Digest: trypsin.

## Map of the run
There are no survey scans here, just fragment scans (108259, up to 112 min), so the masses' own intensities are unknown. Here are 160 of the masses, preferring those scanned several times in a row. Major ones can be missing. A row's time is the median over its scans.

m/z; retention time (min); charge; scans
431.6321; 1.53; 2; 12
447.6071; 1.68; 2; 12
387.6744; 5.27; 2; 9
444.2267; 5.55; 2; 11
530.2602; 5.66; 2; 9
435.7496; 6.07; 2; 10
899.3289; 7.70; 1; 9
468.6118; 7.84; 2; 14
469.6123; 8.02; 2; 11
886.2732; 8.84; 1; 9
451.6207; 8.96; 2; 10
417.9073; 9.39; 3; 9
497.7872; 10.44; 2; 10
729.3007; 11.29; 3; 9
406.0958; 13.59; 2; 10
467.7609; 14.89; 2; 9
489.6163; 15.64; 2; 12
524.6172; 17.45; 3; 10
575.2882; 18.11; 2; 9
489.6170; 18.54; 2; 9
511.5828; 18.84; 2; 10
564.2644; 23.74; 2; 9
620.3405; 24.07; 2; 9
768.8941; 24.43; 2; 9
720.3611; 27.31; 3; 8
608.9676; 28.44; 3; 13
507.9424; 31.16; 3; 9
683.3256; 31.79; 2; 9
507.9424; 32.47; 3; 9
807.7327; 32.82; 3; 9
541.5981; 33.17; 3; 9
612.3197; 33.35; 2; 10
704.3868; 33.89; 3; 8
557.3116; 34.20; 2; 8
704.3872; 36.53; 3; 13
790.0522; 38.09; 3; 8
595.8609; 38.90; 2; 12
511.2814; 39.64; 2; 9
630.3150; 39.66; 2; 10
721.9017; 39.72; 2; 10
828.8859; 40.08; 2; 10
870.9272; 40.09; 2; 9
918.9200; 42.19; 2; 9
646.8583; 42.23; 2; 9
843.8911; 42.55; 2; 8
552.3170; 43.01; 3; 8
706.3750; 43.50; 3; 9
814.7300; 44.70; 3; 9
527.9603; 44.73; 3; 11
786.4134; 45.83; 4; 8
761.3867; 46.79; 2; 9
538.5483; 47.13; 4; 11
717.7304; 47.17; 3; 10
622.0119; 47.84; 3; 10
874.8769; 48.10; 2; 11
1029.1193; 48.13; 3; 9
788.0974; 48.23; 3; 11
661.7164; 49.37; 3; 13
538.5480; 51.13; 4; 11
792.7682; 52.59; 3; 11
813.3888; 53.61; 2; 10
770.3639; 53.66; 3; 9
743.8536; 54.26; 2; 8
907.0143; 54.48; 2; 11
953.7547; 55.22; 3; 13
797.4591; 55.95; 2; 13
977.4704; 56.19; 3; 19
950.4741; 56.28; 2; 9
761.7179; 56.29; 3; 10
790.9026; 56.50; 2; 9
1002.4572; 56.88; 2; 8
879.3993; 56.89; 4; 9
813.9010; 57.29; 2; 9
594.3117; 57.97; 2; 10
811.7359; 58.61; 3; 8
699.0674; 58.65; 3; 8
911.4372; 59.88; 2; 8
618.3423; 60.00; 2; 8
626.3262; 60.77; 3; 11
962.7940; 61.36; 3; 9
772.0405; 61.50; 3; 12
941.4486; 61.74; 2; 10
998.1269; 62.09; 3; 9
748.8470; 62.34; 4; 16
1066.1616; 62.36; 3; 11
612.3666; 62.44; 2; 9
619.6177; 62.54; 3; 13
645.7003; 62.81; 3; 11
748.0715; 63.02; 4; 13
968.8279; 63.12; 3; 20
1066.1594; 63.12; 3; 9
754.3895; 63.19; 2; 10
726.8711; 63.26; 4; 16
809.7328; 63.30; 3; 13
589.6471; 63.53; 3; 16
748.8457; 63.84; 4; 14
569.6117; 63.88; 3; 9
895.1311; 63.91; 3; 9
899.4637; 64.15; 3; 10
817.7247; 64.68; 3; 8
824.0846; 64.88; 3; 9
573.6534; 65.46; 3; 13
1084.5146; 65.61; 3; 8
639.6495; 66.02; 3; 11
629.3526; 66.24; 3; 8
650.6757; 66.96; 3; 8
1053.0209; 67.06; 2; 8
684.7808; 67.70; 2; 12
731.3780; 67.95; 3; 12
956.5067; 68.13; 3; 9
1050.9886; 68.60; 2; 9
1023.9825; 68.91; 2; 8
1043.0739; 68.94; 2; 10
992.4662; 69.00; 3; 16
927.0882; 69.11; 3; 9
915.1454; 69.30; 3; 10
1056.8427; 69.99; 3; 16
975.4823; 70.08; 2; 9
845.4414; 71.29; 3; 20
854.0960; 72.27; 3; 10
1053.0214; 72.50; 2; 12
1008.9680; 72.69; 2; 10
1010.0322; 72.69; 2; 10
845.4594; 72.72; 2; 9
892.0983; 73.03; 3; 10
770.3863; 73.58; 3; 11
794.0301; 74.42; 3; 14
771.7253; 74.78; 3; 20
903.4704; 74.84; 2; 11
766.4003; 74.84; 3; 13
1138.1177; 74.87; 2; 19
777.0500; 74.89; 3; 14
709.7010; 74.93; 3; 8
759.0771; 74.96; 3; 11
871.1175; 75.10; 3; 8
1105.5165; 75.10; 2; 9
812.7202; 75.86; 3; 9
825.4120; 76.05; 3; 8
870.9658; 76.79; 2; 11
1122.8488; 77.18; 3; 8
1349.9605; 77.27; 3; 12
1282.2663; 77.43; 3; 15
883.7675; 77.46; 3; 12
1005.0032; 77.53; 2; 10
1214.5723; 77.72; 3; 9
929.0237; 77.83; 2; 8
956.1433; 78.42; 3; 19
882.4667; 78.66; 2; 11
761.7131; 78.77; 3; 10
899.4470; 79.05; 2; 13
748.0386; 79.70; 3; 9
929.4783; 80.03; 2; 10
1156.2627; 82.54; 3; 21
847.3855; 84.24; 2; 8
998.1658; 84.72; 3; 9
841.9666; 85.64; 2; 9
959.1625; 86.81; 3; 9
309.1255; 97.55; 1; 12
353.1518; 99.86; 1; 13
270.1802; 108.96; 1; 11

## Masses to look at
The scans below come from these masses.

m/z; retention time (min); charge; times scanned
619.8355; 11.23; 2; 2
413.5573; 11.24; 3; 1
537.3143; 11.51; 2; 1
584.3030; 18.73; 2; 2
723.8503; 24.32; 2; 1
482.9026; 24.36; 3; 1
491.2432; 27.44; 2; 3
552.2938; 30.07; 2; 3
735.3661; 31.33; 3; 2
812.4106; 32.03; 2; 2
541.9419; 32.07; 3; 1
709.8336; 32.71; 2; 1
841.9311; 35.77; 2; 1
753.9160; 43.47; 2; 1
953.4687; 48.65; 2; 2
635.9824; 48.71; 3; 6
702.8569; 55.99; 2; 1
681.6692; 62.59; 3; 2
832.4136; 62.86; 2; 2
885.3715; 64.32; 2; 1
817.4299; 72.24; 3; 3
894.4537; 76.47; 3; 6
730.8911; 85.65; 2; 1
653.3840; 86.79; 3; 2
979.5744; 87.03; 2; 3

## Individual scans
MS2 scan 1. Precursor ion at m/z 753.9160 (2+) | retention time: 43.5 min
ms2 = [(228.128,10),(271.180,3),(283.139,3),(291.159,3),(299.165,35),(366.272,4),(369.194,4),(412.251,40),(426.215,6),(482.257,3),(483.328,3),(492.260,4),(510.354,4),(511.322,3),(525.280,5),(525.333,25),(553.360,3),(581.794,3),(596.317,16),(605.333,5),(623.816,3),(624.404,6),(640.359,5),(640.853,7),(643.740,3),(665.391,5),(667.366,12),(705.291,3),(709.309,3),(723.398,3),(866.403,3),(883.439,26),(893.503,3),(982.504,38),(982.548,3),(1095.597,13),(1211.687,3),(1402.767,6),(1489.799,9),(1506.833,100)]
What each peak is: {"y3": 426.215, "y4": 525.280, "y5": 596.317, "y6": 667.366, "y8": 883.439, "y9": 982.504, "y10": 1095.597, "y12 2+": 640.359, "b3": 299.165, "b4": 412.251, "b5": 525.333, "b6": 624.404, "b10": 982.548, "y7-NH3 2+": 369.194, "y8-NH3": 866.403, "b9-H2O": 893.503, "a3": 271.180, "parent": 1506.833}
Best candidate: NLAIIVESAAVNHR [firm]

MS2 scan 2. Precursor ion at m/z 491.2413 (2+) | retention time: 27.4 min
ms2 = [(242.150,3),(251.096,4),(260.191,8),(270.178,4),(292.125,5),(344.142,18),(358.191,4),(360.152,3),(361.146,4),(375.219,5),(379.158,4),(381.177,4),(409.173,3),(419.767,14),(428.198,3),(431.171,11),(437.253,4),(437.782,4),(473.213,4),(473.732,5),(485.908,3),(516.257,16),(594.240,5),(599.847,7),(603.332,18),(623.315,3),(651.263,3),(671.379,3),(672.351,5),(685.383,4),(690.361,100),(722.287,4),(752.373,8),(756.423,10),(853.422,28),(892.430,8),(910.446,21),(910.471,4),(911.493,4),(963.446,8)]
What each peak is: {"y2": 260.191, "y3": 375.219, "y5": 603.332, "y6": 690.361, "y7": 853.422, "y8": 910.446, "b3": 292.125, "b4": 379.158, "b7": 722.287, "y3-NH3": 358.191, "y4-NH3": 473.213, "y6-H2O": 672.351, "y8-H2O": 892.430, "b4-H2O": 361.146, "int LDD": 344.142, "int SLDD": 431.171}
Best candidate: AGYSLDDIK [firm]

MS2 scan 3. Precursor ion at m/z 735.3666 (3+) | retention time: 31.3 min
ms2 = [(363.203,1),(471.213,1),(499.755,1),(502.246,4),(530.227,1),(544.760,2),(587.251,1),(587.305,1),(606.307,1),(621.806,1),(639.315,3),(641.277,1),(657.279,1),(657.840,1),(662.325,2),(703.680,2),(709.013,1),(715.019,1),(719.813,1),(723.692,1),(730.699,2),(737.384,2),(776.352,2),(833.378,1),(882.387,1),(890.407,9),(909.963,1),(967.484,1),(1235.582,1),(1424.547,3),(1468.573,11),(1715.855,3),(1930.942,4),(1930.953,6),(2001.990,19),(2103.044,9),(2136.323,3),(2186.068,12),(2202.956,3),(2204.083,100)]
What each peak is: {"y3": 363.203, "y5": 639.315, "y7": 833.378, "y8": 890.407, "y9 2+": 502.246, "y15": 1715.855, "y17": 1930.953, "y18": 2001.990, "y19": 2103.044, "b10 2+": 544.760, "b12 2+": 657.840, "b5-H2O": 471.213, "parent": 2204.083}
Best candidate: TTANTNEDKLILGGHEFTSR [firm]

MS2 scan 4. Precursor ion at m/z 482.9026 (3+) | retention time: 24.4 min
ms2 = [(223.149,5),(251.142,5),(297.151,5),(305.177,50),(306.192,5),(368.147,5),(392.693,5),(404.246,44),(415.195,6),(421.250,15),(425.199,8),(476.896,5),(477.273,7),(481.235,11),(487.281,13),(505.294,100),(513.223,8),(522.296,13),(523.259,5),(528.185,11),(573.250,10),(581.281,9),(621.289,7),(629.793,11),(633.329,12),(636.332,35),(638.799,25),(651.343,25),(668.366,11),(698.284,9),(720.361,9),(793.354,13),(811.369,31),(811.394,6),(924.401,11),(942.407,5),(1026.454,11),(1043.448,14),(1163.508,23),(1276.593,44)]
What each peak is: {"y3": 305.177, "y4": 404.246, "y5": 505.294, "y6": 636.332, "y9": 1026.454, "y10": 1163.508, "y11": 1276.593, "y11 2+": 638.799, "b4": 421.250, "b5": 522.296, "b6": 651.343, "b7": 811.369, "b8": 942.407, "b9": 1043.448, "y5-H2O": 487.281, "y10-H2O 2+": 573.250, "y11-H2O 2+": 629.793, "b6-H2O": 633.329, "b7-H2O": 793.354, "b8-H2O": 924.401, "b9-H2O 2+": 513.223, "parent-H2O 3+": 476.896, "int LHTE": 481.235, "int HTEC[Carbamidomethyl]": 528.185}
Best candidate: GLLHTEC[Carbamidomethyl]MTVTGK [firm]

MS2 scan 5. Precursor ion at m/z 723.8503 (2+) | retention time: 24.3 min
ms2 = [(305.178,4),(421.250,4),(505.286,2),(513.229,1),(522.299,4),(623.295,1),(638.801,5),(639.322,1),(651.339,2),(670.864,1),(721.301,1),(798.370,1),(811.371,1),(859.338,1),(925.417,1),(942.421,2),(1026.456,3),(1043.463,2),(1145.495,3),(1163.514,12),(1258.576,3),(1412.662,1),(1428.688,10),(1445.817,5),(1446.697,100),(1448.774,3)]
Same neutral mass as scan 4, at another charge and at about the same time. Recurring here: scan 4's b7, b8, b9, y3, y5, y9, y10 and y11 2+.
What each peak is: {"y3": 305.178, "y5": 505.286, "y8": 925.417, "y9": 1026.456, "y10": 1163.514, "y11 2+": 638.801, "b4": 421.250, "b5": 522.299, "b6": 651.339, "b7": 811.371, "b8": 942.421, "b9": 1043.463, "y10-H2O": 1145.495, "y11-H2O": 1258.576, "b9-H2O 2+": 513.229, "parent": 1446.697}
Best candidate: GLLHTEC[Carbamidomethyl]MTVTGK [firm]

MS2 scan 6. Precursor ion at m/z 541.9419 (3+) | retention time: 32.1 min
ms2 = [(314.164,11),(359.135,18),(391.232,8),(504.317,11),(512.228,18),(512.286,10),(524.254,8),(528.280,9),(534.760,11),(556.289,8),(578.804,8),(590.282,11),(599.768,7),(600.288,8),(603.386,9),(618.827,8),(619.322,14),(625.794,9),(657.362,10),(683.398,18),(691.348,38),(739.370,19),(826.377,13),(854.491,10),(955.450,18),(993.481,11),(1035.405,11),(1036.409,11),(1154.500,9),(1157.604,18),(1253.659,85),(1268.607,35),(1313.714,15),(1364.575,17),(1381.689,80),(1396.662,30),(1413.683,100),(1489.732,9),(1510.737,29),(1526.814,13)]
What each peak is: {"y6": 739.370, "y8": 955.450, "y9 2+": 534.760, "y11": 1268.607, "y12": 1381.689, "y12 2+": 691.348, "y13": 1510.737, "b5": 556.289, "y10-H2O 2+": 590.282, "y11-H2O 2+": 625.794}
Best candidate: IEIAEISEDKTYGR [good]
Probable co-eluting peptide: LVC[Carbamidomethyl]PTSNNHVLMLK, charge 3, m/z 542.62; its peaks: y4 504.317, y5 603.386, y7 854.491, y11 1253.659, y12 1413.683

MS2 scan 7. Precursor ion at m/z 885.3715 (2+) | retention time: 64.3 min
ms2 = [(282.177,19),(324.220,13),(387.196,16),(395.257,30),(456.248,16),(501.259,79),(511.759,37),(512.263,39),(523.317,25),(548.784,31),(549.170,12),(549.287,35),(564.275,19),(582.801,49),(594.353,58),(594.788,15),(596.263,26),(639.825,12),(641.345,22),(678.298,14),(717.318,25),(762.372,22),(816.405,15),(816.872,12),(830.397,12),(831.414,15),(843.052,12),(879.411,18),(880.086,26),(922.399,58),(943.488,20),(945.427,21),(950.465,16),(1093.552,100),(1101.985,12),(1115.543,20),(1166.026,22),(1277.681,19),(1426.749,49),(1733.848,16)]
What each peak is: {"y5": 717.318, "y6": 830.397, "y7": 943.488, "b5": 549.170}
Best candidate: AEGC[Carbamidomethyl]MDYLLTYYDR [fair]

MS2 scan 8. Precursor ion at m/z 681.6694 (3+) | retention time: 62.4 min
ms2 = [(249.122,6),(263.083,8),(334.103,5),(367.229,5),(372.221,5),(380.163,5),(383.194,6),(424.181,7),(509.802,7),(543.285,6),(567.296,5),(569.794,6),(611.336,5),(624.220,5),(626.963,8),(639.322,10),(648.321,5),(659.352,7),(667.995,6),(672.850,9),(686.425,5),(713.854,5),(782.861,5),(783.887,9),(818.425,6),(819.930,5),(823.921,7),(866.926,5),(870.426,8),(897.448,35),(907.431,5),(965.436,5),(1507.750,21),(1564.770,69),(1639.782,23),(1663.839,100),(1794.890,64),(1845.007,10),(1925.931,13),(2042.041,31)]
What each peak is: {"y3": 380.163, "b11 2+": 672.850, "b12": 1507.750, "b13": 1564.770, "b14": 1663.839, "b15": 1794.890, "b16": 1925.931, "b14-NH3 2+": 823.921}
Best candidate: AKEILHTQYPYYGVMMV [tentative]

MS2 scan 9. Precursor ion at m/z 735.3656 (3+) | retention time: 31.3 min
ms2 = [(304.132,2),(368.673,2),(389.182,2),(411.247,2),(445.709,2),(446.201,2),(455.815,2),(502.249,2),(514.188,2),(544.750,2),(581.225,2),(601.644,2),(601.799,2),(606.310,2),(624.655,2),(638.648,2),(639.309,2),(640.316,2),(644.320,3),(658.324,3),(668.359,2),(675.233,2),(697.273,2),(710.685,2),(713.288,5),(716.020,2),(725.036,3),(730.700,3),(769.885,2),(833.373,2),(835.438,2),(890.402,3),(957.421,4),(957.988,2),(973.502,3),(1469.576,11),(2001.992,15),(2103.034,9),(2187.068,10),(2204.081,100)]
Same precursor as scan 3 and at about the same time. Recurring here: that scan's y5, y8, y9 2+, y18 and y19.
What each peak is: {"y5": 639.309, "y8": 890.402, "y8 2+": 445.709, "y9 2+": 502.249, "y17 3+": 644.320, "y18": 2001.992, "y19": 2103.034, "b9-H2O": 957.421, "parent": 2204.081}
Best candidate: TTANTNEDKLILGGHEFTSR [good]

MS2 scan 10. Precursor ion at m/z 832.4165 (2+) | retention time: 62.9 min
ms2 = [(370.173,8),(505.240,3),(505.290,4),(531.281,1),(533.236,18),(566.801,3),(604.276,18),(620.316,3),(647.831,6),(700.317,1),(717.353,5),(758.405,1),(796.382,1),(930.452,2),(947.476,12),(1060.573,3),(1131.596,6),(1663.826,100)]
What each peak is: {"y4": 505.290, "y5": 620.316, "y9": 947.476, "y10": 1060.573, "y11": 1131.596, "y12 2+": 647.831, "b3": 370.173, "b4": 533.236, "b5": 604.276, "b6": 717.353, "y7-H2O": 758.405, "y9-NH3": 930.452, "b13-NH3 2+": 700.317, "a4": 505.240, "parent": 1663.826}
Best candidate: C[Pyro-carbamidomethyl]LLYAINGGVDEKTK [tentative]

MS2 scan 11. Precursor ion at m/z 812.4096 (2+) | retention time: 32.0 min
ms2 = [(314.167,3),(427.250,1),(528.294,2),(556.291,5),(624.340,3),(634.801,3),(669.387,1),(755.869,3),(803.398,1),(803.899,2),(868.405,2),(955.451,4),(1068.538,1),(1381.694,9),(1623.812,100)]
The same neutral mass as scan 6, in a different charge state and at about the same time. Shared peaks include that scan's b5, y8 and y12.
What each peak is: {"y5": 624.340, "y7": 868.405, "y8": 955.451, "y9": 1068.538, "y11 2+": 634.801, "y12": 1381.694, "y13 2+": 755.869, "b4": 427.250, "b5": 556.291, "b6": 669.387, "parent-H2O 2+": 803.398, "parent-NH3 2+": 803.899, "parent": 1623.812, "int EIA": 314.167}
Best candidate: IEIAEISEDKTYGR [firm]

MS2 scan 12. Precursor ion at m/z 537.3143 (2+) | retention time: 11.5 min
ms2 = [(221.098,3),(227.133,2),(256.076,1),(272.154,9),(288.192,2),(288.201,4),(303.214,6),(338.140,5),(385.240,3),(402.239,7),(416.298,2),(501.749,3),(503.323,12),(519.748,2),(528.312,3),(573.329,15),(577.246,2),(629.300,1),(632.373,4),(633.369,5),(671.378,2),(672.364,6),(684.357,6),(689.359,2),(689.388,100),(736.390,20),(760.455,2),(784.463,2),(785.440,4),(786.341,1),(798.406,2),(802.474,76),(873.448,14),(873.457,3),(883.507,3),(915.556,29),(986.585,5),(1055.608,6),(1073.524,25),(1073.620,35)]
What each peak is: {"y2": 303.214, "y3": 416.298, "y4": 503.323, "y5": 632.373, "y6": 689.388, "y7": 802.474, "y8": 915.556, "y9": 986.585, "b3": 272.154, "b4": 385.240, "y6-H2O": 671.378, "y6-NH3": 672.364, "y7-H2O": 784.463, "y7-NH3": 785.440, "parent-H2O 2+": 528.312, "parent": 1073.620}
Best candidate: SAIIGESIKR [firm]

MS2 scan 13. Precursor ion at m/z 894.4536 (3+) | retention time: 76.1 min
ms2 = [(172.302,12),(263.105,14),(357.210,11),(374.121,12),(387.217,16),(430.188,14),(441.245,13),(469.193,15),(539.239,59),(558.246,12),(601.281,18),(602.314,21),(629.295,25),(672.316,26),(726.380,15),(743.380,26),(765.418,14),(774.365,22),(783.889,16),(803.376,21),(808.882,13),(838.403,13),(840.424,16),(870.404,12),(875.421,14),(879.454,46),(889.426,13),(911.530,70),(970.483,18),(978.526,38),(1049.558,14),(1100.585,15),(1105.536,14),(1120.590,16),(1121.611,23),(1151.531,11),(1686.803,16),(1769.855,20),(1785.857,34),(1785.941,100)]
What each peak is: {"y5": 539.239, "y7": 765.418, "y8": 879.454, "y9": 978.526, "y10": 1049.558, "y11": 1120.590, "y17-NH3 2+": 774.365, "b9-H2O": 870.404}
Best candidate: ALAETEATTIIGGGDSAAAVNILGYGDK as its M+3 isotope [tentative]

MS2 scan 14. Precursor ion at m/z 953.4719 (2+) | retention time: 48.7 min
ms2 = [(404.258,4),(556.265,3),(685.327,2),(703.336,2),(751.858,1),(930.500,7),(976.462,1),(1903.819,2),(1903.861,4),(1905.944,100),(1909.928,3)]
What each peak is: {"y3": 404.258, "y9": 930.500, "b6": 556.265, "b7": 703.336, "b9": 976.462, "b7-H2O": 685.327, "parent": 1905.944}
Best candidate: GEGLQAFC[Carbamidomethyl]IPGSVADTRK [tentative]

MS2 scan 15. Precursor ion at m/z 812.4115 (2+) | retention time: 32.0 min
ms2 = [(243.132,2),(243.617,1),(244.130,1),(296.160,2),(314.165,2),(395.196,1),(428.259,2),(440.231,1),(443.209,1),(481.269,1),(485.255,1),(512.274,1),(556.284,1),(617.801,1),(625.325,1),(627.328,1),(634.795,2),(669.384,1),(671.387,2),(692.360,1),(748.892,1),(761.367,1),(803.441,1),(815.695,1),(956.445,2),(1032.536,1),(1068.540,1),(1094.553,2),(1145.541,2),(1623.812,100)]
What each peak is: {"y3": 395.196, "y9": 1068.540, "b2": 243.132, "b6": 669.384, "b10-NH3 2+": 556.284, "parent": 1623.812}
Best candidate: IEIAEISEDKTYGR [good]

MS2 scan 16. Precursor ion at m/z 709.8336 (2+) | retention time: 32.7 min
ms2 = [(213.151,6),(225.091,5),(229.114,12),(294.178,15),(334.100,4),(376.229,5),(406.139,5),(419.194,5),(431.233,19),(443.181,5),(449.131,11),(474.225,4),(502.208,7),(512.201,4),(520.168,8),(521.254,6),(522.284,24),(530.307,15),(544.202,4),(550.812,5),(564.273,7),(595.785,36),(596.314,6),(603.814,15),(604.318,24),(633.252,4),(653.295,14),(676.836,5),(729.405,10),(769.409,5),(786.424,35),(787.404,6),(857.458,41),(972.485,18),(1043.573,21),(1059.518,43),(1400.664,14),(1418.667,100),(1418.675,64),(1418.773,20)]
What each peak is: {"y2": 294.178, "y3": 431.233, "y4": 530.307, "y6": 729.405, "y7": 786.424, "y8": 857.458, "y9": 972.485, "y10": 1059.518, "y11 2+": 595.785, "y12 2+": 653.295, "b2": 229.114, "b6": 633.252, "y10-H2O 2+": 521.254, "b5-H2O": 544.202, "parent": 1418.667, "int DMSD": 449.131}
Best candidate: LDMSDAGAQVHFK [firm]

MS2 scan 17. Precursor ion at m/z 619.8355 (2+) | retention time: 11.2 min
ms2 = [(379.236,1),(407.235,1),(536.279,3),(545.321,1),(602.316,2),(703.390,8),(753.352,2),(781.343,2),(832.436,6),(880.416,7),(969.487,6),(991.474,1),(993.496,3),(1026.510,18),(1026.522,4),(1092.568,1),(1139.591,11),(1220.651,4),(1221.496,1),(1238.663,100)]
What each peak is: {"y5": 545.321, "y7": 703.390, "y8": 832.436, "y9": 969.487, "y10": 1026.522, "y11": 1139.591, "b4": 407.235, "b5": 536.279, "b9": 880.416, "b10": 993.496, "b11": 1092.568, "parent": 1238.663}
Best candidate: VLGHEGTGEIVK [firm]

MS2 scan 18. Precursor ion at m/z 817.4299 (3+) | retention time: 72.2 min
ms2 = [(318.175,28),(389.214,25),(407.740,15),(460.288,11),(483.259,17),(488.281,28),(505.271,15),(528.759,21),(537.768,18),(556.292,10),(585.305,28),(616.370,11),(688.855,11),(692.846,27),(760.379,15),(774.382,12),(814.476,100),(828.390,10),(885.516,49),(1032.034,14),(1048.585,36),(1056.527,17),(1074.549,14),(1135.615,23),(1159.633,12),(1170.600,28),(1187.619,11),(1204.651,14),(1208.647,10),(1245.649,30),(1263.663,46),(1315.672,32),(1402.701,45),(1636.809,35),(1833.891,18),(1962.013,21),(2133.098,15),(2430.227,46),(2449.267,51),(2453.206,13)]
What each peak is: {"y4": 505.271, "y7": 814.476, "y7 2+": 407.740, "y8": 885.516, "y9": 1048.585, "y10": 1135.615, "y11": 1263.663, "y19": 2133.098, "b3": 318.175, "b4": 389.214, "b5": 488.281, "b6": 616.370, "b10": 1074.549, "b10 2+": 537.768, "b11": 1187.619, "b12": 1315.672, "b13": 1402.701, "b15": 1636.809, "y11-H2O": 1245.649, "b10-H2O": 1056.527, "b10-H2O 2+": 528.759, "b11-NH3": 1170.600, "b11-H2O 2+": 585.305, "b13-H2O 2+": 692.846, "b14-H2O 2+": 774.382, "a5": 460.288}
Best candidate: GFIAVKPNC[Carbamidomethyl]SIQSYAPVLTAWK [firm]

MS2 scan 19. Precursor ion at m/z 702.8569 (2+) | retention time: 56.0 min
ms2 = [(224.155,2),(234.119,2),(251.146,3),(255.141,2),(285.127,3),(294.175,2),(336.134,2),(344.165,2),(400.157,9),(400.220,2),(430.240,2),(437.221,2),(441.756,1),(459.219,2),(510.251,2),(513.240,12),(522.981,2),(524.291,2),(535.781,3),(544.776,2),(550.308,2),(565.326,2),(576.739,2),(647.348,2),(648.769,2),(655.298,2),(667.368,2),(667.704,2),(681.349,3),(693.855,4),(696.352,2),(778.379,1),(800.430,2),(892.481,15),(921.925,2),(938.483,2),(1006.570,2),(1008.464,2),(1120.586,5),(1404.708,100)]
What each peak is: {"y2": 294.175, "y4": 510.251, "y6": 696.352, "y8": 892.481, "y10": 1120.586, "b2": 285.127, "b3": 400.157, "b4": 513.240, "b7-H2O": 778.379, "parent-H2O 2+": 693.855, "parent": 1404.708}
Best candidate: HFDIPVSVDTFK [good]

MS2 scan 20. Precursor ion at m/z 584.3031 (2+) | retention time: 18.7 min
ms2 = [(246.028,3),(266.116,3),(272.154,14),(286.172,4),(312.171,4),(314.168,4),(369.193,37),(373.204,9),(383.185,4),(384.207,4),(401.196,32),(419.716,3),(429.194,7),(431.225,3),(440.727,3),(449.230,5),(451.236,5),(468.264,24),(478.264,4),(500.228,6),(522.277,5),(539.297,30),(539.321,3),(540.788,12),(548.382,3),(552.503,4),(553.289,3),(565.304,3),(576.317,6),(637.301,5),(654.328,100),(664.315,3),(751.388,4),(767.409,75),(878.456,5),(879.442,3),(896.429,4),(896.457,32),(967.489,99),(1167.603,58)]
What each peak is: {"y2": 312.171, "y3": 369.193, "y4": 468.264, "y5": 539.297, "y6": 654.328, "y7": 767.409, "y7 2+": 384.207, "y8": 896.457, "y9": 967.489, "y10 2+": 540.788, "b3": 272.154, "b4": 401.196, "y4-NH3": 451.236, "y5-NH3": 522.277, "y6-NH3": 637.301, "y8-H2O": 878.456, "b4-H2O": 383.185, "a4": 373.204, "parent": 1167.603, "int LAE": 314.168, "int AEID": 429.194}
Best candidate: SLAEIDAVGHR [firm]

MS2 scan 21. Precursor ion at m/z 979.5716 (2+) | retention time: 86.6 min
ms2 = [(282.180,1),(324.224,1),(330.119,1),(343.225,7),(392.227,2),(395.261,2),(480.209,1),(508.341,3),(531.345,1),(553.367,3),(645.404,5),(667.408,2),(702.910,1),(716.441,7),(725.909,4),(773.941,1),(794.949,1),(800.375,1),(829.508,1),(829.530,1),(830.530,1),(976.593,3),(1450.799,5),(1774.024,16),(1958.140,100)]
What each peak is: {"y5": 553.367, "y6": 667.408, "y13": 1450.799, "y13 2+": 725.909, "y16": 1774.024, "b3": 282.180, "b4": 395.261, "b5": 508.341, "b6": 645.404, "b7": 716.441, "b8": 829.530, "b9": 976.593, "parent": 1958.140, "int IPL": 324.224}
Best candidate: AIPLIHALFSEVNPIPVK [firm]

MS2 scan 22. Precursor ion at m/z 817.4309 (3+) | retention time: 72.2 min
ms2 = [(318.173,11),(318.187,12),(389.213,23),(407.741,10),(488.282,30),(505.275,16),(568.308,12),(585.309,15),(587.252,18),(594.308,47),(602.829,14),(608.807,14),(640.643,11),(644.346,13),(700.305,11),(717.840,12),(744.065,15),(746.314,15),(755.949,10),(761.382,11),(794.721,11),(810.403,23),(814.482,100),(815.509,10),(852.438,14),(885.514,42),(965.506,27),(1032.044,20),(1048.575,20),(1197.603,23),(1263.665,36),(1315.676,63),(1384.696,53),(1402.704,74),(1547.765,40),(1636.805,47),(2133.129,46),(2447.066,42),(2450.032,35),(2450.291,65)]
Same precursor as scan 18 and at about the same time. Recurring here: scan 18's b15, y4, y7, y7 2+, y8, y9, y11 and y19.
What each peak is: {"y4": 505.275, "y7": 814.482, "y7 2+": 407.741, "y8": 885.514, "y9": 1048.575, "y10 2+": 568.308, "y11": 1263.665, "y19": 2133.129, "b4": 389.213, "b5": 488.282, "b11 2+": 594.308, "b12": 1315.676, "b13": 1402.704, "b15": 1636.805, "b11-H2O 2+": 585.309, "b13-H2O": 1384.696, "b14-H2O": 1547.765, "b15-NH3 2+": 810.403, "int PNC[Carbamidomethyl]SIQ": 700.305}
Best candidate: GFIAVKPNC[Carbamidomethyl]SIQSYAPVLTAWK [good]

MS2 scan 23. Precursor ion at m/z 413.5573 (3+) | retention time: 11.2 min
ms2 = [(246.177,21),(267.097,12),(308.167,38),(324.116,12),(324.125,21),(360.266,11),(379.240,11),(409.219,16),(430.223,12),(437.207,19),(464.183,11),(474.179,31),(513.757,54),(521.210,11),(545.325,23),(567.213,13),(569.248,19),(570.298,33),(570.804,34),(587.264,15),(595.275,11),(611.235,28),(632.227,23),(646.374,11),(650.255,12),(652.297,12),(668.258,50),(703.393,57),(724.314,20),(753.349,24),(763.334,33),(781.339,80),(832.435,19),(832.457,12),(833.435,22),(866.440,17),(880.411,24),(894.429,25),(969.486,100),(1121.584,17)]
The same neutral mass as scan 17, at another charge and at about the same time. The peaks in common include that scan's b9, y5, y7, y8 and y9.
What each peak is: {"y2": 246.177, "y5": 545.325, "y6": 646.374, "y7": 703.393, "y8": 832.435, "y9": 969.486, "y10 2+": 513.757, "y11 2+": 570.298, "b9": 880.411, "y11-H2O": 1121.584, "int LGH": 308.167, "y11 2+ iso1": 570.804}
Best candidate: VLGHEGTGEIVK [firm]

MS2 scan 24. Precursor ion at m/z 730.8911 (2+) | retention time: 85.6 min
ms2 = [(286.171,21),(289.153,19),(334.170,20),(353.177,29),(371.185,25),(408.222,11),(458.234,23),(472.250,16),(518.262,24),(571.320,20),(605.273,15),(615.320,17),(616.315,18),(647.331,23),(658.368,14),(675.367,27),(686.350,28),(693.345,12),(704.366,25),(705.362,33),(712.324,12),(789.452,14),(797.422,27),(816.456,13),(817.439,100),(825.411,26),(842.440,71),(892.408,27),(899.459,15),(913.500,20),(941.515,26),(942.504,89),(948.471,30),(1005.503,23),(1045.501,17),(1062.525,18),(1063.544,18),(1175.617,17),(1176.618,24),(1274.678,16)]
What each peak is: {"y3": 286.171, "b3": 334.170, "b5": 518.262, "b7": 704.366, "b8": 817.439, "b9": 948.471, "b10": 1062.525, "b11": 1175.617, "b12": 1274.678, "b7-H2O": 686.350, "b10-NH3": 1045.501, "a8": 789.452}
Best candidate: AVYPSSVLMNIVPA [firm]

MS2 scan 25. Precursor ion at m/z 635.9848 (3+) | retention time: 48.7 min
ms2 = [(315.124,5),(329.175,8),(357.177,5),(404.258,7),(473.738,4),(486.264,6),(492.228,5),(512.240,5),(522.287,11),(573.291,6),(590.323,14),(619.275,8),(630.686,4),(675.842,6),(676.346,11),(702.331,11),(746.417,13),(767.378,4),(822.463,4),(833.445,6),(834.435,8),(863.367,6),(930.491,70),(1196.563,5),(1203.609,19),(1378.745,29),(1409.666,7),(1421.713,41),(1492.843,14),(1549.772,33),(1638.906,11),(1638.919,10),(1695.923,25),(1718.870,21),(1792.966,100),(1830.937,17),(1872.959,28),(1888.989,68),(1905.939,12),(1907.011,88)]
What each peak is: {"y3": 404.258, "y5": 590.323, "y8": 833.445, "y9": 930.491, "y11": 1203.609, "y12 2+": 675.842, "y13": 1421.713, "y14": 1549.772, "b4": 357.177, "b8": 863.367, "y5-NH3": 573.291, "parent": 1905.939, "int AFC[Carbamidomethyl]I": 492.228}
Best candidate: GEGLQAFC[Carbamidomethyl]IPGSVADTRK [firm]

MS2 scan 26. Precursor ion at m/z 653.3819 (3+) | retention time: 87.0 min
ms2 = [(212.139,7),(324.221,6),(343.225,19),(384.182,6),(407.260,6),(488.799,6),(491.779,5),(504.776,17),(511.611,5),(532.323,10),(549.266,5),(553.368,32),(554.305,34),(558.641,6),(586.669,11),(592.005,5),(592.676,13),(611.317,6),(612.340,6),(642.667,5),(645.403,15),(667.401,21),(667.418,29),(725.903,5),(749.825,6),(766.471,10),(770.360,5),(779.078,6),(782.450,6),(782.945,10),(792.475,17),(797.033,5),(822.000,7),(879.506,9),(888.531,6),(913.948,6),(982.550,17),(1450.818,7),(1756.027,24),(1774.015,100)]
Same neutral mass as scan 21, at another charge and at about the same time. Recurring here: that scan's b6, y5, y6, y13 2+ and y16.
What each peak is: {"y5": 553.368, "y6": 667.418, "y7": 766.471, "y9": 982.550, "y9 2+": 491.779, "y13 2+": 725.903, "y14 2+": 782.450, "y16": 1774.015, "b6": 645.403, "b9 2+": 488.799, "int PIPV": 407.260, "int PLIHA": 532.323, "y14 2+ iso1": 782.945}
Best candidate: AIPLIHALFSEVNPIPVK [firm]

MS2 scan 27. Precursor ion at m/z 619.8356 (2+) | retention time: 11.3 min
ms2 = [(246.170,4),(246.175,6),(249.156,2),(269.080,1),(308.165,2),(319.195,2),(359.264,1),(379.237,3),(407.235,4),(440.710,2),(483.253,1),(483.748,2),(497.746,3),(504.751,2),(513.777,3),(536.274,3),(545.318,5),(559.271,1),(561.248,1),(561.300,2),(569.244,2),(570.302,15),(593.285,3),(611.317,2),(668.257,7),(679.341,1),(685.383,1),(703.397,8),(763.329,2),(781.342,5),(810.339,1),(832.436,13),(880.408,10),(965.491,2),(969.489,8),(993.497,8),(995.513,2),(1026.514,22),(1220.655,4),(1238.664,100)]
Same precursor as scan 17 and at about the same time. Shared peaks include that scan's b5, b9, b10, y5, y7, y8, y9 and y10.
What each peak is: {"y2": 246.175, "y3": 359.264, "y5": 545.318, "y7": 703.397, "y8": 832.436, "y9": 969.489, "y10": 1026.514, "y11 2+": 570.302, "b4": 407.235, "b5": 536.274, "b9": 880.408, "b9 2+": 440.710, "b10": 993.497, "y7-H2O": 685.383, "y10-H2O 2+": 504.751, "y11-H2O 2+": 561.300, "a10": 965.491, "parent-NH3 2+": 611.317, "parent": 1238.664}
Best candidate: VLGHEGTGEIVK [firm]

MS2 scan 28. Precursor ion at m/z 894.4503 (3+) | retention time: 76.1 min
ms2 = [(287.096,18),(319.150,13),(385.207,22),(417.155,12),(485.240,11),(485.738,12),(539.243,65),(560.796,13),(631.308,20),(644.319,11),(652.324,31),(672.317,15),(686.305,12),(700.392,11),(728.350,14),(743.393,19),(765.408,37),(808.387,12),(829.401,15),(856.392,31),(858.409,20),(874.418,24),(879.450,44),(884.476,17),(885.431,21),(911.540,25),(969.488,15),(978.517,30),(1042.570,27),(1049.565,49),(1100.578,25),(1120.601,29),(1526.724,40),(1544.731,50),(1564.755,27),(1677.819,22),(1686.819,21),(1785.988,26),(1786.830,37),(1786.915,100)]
What each peak is: {"y5": 539.243, "y6": 652.324, "y7": 765.408, "y8": 879.450, "y9": 978.517, "y10": 1049.565, "y11": 1120.601, "y11 2+": 560.796, "y17": 1564.755, "y18": 1677.819, "b4": 385.207, "y13-NH3 2+": 631.308, "int GGGD": 287.096}
Best candidate: ALAETEATTIIGGGDSAAAVNILGYGDK as its M+3 isotope [good]

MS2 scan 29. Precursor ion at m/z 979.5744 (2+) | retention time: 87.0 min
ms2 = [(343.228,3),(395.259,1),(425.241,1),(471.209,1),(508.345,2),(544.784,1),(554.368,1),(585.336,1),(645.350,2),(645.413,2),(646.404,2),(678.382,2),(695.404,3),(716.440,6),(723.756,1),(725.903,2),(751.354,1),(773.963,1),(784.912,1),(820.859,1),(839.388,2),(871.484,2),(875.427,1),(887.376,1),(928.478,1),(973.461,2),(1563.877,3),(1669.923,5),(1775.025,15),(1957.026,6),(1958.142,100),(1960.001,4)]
The same precursor as scan 21 and at about the same time. Recurring here: scan 21's b4, b5, b6, b7 and y13 2+.
What each peak is: {"y3": 343.228, "y13 2+": 725.903, "y14": 1563.877, "b4": 395.259, "b5": 508.345, "b6": 645.413, "b7": 716.440, "parent": 1958.142}
Best candidate: AIPLIHALFSEVNPIPVK [good]

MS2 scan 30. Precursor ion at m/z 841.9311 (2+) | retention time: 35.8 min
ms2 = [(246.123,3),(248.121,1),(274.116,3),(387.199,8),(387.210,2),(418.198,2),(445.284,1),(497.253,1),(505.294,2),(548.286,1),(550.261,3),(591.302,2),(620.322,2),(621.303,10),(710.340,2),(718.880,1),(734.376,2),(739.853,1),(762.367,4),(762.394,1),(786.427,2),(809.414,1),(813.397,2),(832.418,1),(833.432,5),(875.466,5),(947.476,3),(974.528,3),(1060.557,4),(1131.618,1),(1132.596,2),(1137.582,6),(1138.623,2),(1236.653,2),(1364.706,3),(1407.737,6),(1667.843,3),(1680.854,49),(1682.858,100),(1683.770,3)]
What each peak is: {"y4": 505.294, "y5": 620.322, "y8": 833.432, "y9": 947.476, "y10": 1060.557, "y13": 1407.737, "b2": 274.116, "b3": 387.210, "b4": 550.261, "b5": 621.303, "b6": 734.376, "a2": 246.123, "parent-NH3 2+": 832.418, "parent": 1680.854}
Best candidate: C[Carbamidomethyl]LLYAINGGVDEKTK as its M+2 isotope [firm]

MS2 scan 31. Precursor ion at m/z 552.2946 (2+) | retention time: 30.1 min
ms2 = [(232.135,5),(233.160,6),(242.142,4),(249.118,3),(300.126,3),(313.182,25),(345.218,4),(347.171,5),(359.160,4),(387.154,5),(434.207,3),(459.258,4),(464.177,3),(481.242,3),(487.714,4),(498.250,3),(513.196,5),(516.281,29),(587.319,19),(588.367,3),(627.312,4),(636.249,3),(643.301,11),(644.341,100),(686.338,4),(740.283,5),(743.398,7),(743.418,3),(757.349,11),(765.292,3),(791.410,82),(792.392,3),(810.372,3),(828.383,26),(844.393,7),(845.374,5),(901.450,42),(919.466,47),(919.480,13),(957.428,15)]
What each peak is: {"y2": 232.135, "y3": 345.218, "y4": 459.258, "y5": 516.281, "y6": 587.319, "y7": 644.341, "y8": 791.410, "y9": 919.480, "b3": 313.182, "b7-H2O": 627.312, "int GAGN": 300.126}
Best candidate: AIQFGAGNIGR [firm]

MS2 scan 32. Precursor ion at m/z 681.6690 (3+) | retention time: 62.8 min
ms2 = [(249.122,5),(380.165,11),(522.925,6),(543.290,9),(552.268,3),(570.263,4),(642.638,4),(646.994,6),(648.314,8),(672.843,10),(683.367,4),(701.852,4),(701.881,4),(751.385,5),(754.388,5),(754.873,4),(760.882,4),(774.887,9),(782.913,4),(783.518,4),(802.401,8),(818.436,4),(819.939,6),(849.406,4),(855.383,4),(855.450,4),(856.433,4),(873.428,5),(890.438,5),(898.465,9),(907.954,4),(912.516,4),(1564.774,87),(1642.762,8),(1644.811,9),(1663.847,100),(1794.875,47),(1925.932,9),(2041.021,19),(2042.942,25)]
What each peak is: {"y2": 249.122, "y3": 380.165, "b11 2+": 672.843, "b12 2+": 754.388, "b13": 1564.774, "b14": 1663.847, "b15": 1794.875, "b16": 1925.932, "y14-NH3 2+": 849.406}
Best candidate: AKEILHTQYPYYGVMMV [tentative]

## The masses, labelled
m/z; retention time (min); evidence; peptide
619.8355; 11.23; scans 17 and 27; VLGHEGTGEIVK
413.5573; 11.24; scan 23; VLGHEGTGEIVK
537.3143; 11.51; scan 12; SAIIGESIKR
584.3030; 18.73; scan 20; SLAEIDAVGHR
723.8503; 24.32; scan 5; GLLHTEC[Carbamidomethyl]MTVTGK
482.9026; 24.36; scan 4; GLLHTEC[Carbamidomethyl]MTVTGK
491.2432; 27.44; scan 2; AGYSLDDIK
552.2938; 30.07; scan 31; AIQFGAGNIGR
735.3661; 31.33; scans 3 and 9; TTANTNEDKLILGGHEFTSR
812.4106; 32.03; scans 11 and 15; IEIAEISEDKTYGR
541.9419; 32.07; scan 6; IEIAEISEDKTYGR
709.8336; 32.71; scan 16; LDMSDAGAQVHFK
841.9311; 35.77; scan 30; C[Carbamidomethyl]LLYAINGGVDEKTK as its M+2 isotope
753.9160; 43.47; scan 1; NLAIIVESAAVNHR
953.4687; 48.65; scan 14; GEGLQAFC[Carbamidomethyl]IPGSVADTRK (uncertain)
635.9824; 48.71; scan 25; GEGLQAFC[Carbamidomethyl]IPGSVADTRK
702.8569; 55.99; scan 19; HFDIPVSVDTFK
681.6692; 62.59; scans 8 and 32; AKEILHTQYPYYGVMMV (only a guess)
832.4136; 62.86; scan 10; C[Pyro-carbamidomethyl]LLYAINGGVDEKTK (only a guess)
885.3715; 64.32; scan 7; AEGC[Carbamidomethyl]MDYLLTYYDR (uncertain)
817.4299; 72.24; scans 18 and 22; GFIAVKPNC[Carbamidomethyl]SIQSYAPVLTAWK
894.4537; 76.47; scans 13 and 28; ALAETEATTIIGGGDSAAAVNILGYGDK as its M+3 isotope
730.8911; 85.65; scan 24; AVYPSSVLMNIVPA
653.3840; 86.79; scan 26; AIPLIHALFSEVNPIPVK
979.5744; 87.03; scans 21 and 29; AIPLIHALFSEVNPIPVK